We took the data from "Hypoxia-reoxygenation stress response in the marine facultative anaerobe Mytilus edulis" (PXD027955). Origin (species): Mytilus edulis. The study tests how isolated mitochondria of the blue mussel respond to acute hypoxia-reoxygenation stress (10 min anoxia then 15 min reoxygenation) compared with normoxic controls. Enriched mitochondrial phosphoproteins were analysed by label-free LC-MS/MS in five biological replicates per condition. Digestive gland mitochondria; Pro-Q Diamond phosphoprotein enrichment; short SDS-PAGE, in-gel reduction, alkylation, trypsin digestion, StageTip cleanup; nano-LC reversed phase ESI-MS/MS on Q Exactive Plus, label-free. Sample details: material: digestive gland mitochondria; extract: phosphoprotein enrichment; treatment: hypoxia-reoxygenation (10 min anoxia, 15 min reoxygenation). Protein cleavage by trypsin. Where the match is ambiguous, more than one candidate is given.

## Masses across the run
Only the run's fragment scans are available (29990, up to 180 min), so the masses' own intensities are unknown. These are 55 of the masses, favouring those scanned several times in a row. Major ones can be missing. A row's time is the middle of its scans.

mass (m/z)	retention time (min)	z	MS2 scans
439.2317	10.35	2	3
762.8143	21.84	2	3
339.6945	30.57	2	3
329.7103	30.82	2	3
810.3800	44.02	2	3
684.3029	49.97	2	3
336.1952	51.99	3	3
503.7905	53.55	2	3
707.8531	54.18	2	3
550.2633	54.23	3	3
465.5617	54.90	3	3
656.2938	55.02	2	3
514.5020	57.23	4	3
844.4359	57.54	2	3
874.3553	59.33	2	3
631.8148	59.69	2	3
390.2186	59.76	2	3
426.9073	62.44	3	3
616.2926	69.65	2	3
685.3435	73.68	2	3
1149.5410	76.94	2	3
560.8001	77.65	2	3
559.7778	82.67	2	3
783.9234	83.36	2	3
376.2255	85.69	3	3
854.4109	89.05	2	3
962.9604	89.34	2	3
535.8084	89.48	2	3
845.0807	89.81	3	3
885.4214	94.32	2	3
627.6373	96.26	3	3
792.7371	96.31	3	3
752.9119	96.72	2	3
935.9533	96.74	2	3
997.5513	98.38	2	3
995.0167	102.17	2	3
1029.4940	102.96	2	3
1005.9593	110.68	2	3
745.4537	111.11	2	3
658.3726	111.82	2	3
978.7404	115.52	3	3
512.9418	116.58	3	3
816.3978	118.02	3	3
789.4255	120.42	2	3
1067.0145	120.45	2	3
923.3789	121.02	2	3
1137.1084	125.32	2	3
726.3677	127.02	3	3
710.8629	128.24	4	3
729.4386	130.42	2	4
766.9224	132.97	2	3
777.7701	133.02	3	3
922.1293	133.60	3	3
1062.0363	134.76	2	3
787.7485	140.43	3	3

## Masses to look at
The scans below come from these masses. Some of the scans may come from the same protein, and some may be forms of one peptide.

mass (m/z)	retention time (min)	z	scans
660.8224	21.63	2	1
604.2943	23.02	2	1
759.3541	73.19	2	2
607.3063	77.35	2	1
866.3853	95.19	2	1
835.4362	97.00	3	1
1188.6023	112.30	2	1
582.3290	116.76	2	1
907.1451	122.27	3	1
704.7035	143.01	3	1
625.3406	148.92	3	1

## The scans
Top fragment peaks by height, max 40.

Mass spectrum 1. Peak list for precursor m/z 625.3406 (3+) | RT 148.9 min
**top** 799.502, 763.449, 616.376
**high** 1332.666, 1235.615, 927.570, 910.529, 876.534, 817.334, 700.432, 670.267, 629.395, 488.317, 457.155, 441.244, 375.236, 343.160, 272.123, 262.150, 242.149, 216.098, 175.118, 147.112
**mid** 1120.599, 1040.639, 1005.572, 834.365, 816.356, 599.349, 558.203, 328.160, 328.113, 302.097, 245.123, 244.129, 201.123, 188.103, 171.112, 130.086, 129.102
Candidate: NTGIDDAFLQVAQQLIK (0.90)
Matched peaks: 799.502 is y7; 700.432 is y6; 817.334 is b8-NH3; 910.529 is y8-NH3; 441.244 is internal AQQL; 216.098 is b2; 670.267 is b7-NH3; 629.395 is y5; 147.112 is y1; 328.160 is internal AQQ; 129.102 is y1-H2O; 816.356 is b8-H2O; 834.365 is b8; 130.086 is y1-NH3; 188.103 is a2; 1040.639 is y9; 245.123 is a3; 302.097 is internal DDA

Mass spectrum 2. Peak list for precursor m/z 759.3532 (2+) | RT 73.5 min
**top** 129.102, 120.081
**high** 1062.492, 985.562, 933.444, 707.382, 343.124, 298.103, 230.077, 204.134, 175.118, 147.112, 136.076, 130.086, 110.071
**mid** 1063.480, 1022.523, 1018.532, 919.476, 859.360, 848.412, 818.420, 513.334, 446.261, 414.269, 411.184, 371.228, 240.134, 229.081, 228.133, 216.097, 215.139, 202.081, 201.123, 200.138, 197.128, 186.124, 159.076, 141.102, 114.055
Candidate: (ac)-ADNIEDDEKEIGK (0.99)
Matched peaks: 129.102 is y1-H2O; 1062.492 is y9; 147.112 is y1; 343.124 is b3; 933.444 is y8; 204.134 is y2; 130.086 is y1-NH3; 446.261 is y4; 229.081 is b2; 186.124 is y2-H2O; 818.420 is y7; 114.055 is b1; 371.228 is internal KEI

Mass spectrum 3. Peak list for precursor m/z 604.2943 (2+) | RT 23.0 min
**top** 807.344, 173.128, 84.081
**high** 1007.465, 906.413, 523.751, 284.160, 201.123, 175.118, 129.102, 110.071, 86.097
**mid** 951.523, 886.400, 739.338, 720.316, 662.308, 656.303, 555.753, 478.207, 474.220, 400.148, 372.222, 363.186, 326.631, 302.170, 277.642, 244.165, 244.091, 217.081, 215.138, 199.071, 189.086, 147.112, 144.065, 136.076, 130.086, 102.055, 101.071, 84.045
Candidate: SLTVSNQDSEK (0.99)
Matched peaks: 173.128 is a2; 807.344 is y7; 84.081 is immonium K-NH3; 201.123 is b2; 129.102 is y1-H2O; 86.097 is immonium L/I; 1007.465 is y9; 284.160 is b3-H2O; 906.413 is y8; 147.112 is y1; 302.170 is b3; 363.186 is y3; 130.086 is y1-NH3; 189.086 is internal SE-CO; 720.316 is y6; 217.081 is internal SE; 102.055 is immonium E; 199.071 is internal SE-H2O; 215.138 is internal LT; 244.091 is internal QD; 84.045 is immonium E-H2O; 478.207 is y4; 101.071 is immonium Q

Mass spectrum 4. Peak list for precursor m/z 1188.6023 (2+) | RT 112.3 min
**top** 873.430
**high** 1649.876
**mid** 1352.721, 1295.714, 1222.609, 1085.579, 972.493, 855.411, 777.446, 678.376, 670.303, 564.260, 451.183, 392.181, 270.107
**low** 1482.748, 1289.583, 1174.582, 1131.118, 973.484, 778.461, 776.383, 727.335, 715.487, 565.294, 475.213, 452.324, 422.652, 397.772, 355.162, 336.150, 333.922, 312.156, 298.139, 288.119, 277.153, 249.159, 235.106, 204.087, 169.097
Candidate: YIDTAYPAEGPLLVPGGESELGK (0.90)
Matched peaks: 873.430 is y9; 1649.876 is y17; 972.493 is y10; 1352.721 is y14; 451.183 is internal DTAY; 855.411 is y9-H2O; 1085.579 is y11; 564.260 is b5; 270.107 is internal DTA-H2O; 1295.714 is y13; 392.181 is b3; 288.119 is internal DTA; 565.294 is internal PAEGPL; 355.162 is internal PAEG; 475.213 is b4-H2O; 776.383 is y8; 249.159 is a2; 727.335 is b6; 298.139 is internal PAE; 277.153 is b2; 235.106 is internal AY; 169.097 is internal PA

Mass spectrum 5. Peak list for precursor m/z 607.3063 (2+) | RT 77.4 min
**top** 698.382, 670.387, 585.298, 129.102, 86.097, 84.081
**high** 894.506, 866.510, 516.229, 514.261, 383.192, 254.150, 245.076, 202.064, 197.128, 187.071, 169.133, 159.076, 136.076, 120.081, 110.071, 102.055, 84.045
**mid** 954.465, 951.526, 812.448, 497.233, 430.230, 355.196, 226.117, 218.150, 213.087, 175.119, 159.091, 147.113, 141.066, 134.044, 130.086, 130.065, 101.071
Candidate: RLEDAIPVGED (0.99)
Matched peaks: 698.382 is b6; 86.097 is immonium L/I; 670.387 is a6; 585.298 is b5; 514.261 is b4; 516.229 is y5; 866.510 is a8; 254.150 is internal PVG; 245.076 is y2-H2O; 84.045 is immonium E-H2O; 102.055 is immonium E; 894.506 is b8; 383.192 is internal PVGE; 951.526 is b9; 134.044 is y1; 497.233 is b4-NH3

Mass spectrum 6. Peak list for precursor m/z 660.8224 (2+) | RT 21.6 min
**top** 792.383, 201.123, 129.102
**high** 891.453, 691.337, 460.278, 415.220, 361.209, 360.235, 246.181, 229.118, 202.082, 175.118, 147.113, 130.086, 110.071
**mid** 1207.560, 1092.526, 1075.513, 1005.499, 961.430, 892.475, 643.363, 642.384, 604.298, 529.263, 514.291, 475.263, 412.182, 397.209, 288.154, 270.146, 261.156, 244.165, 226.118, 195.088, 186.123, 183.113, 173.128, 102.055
Candidate: LDSNVTSEDGKR (0.99)
Matched peaks: 792.383 is y7; 201.123 is a2; 175.118 is y1; 691.337 is y6; 360.235 is y3; 229.118 is b2; 202.082 is internal SN; 891.453 is y8; 1092.526 is y10; 604.298 is y5; 1005.499 is y9; 1207.560 is y11; 529.263 is b5; 1075.513 is y10-NH3; 288.154 is a3; 186.123 is internal GK; 102.055 is immonium E; 475.263 is y4; 412.182 is b4-H2O

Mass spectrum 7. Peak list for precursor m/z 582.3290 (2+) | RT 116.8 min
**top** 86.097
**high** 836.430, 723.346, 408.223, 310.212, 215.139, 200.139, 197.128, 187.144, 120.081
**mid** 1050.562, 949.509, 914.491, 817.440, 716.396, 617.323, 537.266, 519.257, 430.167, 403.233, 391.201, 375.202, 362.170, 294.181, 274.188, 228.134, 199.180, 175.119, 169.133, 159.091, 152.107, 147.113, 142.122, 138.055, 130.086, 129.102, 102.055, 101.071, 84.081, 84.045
Candidate: LTLLWENFK (0.99)
Matched peaks: 86.097 is immonium L/I; 120.081 is immonium F; 723.346 is y5; 187.144 is a2; 836.430 is y6; 197.128 is b2-H2O; 215.139 is b2; 310.212 is b3-H2O; 408.223 is y3; 129.102 is y1-H2O; 949.509 is y7; 537.266 is y4; 84.081 is immonium K-NH3; 159.091 is immonium W; 294.181 is y2; 147.113 is y1; 84.045 is immonium E-H2O; 519.257 is y4-H2O; 102.055 is immonium E; 130.086 is y1-NH3; 1050.562 is y8; 391.201 is y3-NH3

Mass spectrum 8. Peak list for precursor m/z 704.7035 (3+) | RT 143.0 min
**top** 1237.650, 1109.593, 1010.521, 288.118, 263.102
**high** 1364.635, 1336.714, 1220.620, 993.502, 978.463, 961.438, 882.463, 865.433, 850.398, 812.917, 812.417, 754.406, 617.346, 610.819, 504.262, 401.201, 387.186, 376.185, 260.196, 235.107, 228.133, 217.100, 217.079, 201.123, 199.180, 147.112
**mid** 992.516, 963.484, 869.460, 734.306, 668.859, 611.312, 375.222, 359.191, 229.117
Candidate: FDIITDAVQVQQHLEDLK (0.99)
Matched peaks: 263.102 is b2; 1109.593 is y9; 288.118 is internal TDA; 1237.650 is y10; 1010.521 is y8; 260.196 is y2; 235.107 is a2; 754.406 is y6; 376.185 is b3; 1220.620 is y10-NH3; 217.079 is internal TD; 993.502 is y8-NH3; 387.186 is internal TDAV; 865.433 is y7-NH3; 147.112 is y1; 812.917 is y14^2 M+1; 882.463 is y7; 812.417 is y14^2; 504.262 is y4; 617.346 is y5; 1336.714 is y11; 610.819 is y10-NH3^2; 401.201 is internal ITDA; 201.123 is internal DI-CO; 228.133 is internal VQ; 375.222 is y3; 229.117 is internal DI; 992.516 is y8-H2O; 668.859 is y11^2

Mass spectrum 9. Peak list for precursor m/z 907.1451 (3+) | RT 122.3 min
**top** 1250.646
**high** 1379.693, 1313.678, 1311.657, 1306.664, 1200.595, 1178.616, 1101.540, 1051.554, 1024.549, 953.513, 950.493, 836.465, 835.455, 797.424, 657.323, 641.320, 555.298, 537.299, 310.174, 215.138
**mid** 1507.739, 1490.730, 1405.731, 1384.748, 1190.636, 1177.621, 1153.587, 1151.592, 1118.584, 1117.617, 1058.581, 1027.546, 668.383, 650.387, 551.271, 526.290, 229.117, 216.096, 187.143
Candidate: VNTNVSEILGALQEPEAGVELGSHVR selected as M+1 (0.85)
Matched peaks: 1250.646 is y12; 1379.693 is y13; 953.513 is y9; 1024.549 is y10; 797.424 is y7; 555.298 is y5; 1507.739 is y14; 1153.587 is y11; 1027.546 is b10; 1490.730 is y14-NH3; 668.383 is y6

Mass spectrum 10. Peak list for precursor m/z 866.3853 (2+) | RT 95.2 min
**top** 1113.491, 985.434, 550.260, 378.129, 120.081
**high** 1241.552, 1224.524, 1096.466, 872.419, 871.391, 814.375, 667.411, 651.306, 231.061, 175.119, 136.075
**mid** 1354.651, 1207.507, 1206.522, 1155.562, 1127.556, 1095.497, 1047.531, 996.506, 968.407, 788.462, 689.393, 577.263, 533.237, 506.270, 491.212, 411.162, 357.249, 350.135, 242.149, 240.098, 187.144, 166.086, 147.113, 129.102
Candidate: no confident match

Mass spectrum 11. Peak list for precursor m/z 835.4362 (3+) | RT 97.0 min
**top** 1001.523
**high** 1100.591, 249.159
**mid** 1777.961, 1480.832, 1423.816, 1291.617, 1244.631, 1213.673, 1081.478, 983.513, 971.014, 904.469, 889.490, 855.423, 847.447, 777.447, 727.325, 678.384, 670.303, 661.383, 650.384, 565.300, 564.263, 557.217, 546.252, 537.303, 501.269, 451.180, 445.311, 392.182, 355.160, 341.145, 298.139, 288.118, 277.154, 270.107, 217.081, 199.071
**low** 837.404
Against scan 4, the neutral mass is about 128.10 Da heavier. The peaks in common include scan 4's b2, b3, b5 and b6. Shifted by that mass: that scan's y8 to 904.469 (y9 here), y9 to 1001.523 (y10 here), y10 to 1100.591 (y11 here), y11 to 1213.673 (y12 here), y13 to 1423.816 (y14 here).
Candidate: YIDTAYPAEGPLLVPGGESELGKK (0.99)
Matched peaks: 1001.523 is y10; 249.159 is a2; 1100.591 is y11; 904.469 is y9; 501.269 is y10^2; 889.490 is y18^2; 270.107 is internal DTA-H2O; 1423.816 is y14; 727.325 is b6; 1480.832 is y15; 355.160 is internal PAEG; 451.180 is internal DTAY; 1081.478 is b10; 298.139 is internal PAE; 392.182 is b3; 288.118 is internal DTA; 277.154 is b2; 557.217 is internal PGGESE; 661.383 is y6; 983.513 is y10-H2O; 445.311 is y4; 1777.961 is y18; 341.145 is internal PGGE; 564.263 is b5; 1213.673 is y12; 847.447 is y8; 199.071 is internal DT-H2O; 546.252 is b5-H2O; 1291.617 is b12; 971.014 is y19^2; 217.081 is internal DT

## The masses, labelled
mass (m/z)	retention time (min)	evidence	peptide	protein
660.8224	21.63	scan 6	LDSNVTSEDGKR	TBCD (A0A8S3R9D9)
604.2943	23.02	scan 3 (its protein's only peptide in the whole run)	SLTVSNQDSEK	PLEK (A0A8S3T9R9) (rests on one peptide)
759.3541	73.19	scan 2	(ac)-ADNIEDDEKEIGK	TBCD (A0A8S3R9D9)
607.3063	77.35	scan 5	RLEDAIPVGED	Trafficking protein particle complex subunit (A0A8S3V102)
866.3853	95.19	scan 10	unlabelled	-
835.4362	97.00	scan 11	YIDTAYPAEGPLLVPGGESELGKK	GDAP1 (A0A8S3TGL8)
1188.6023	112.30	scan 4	YIDTAYPAEGPLLVPGGESELGK	GDAP1 (A0A8S3TGL8)
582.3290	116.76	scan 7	LTLLWENFK	GDAP1 (A0A8S3TGL8)
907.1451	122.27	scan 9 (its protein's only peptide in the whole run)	VNTNVSEILGALQEPEAGVELGSHVR selected as M+1	PLEK (A0A8S3T9R9) (rests on one peptide)
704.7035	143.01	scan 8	FDIITDAVQVQQHLEDLK	GDAP1 (A0A8S3TGL8)
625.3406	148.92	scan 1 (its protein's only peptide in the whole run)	NTGIDDAFLQVAQQLIK	RAB21 (A0A8S3SJQ3) (rests on one peptide)

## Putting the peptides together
- Scans 2 and 6: 2 peptides of TBCD (MEDL_17852, A0A8S3R9D9). These scans cover residues 2-14 and 161-172 of its 849 residues.
- Scans 3 and 9: 2 peptides of PLEK (MEDL_41192, A0A8S3T9R9). These scans cover residues 105-115 and 124-149 of its 326 residues.
- Scans 4, 7, 8 and 11: 4 peptides of GDAP1 (MEDL_45447, A0A8S3TGL8). These scans cover residues 81-104, 181-198 and 286-294 of its 321 residues.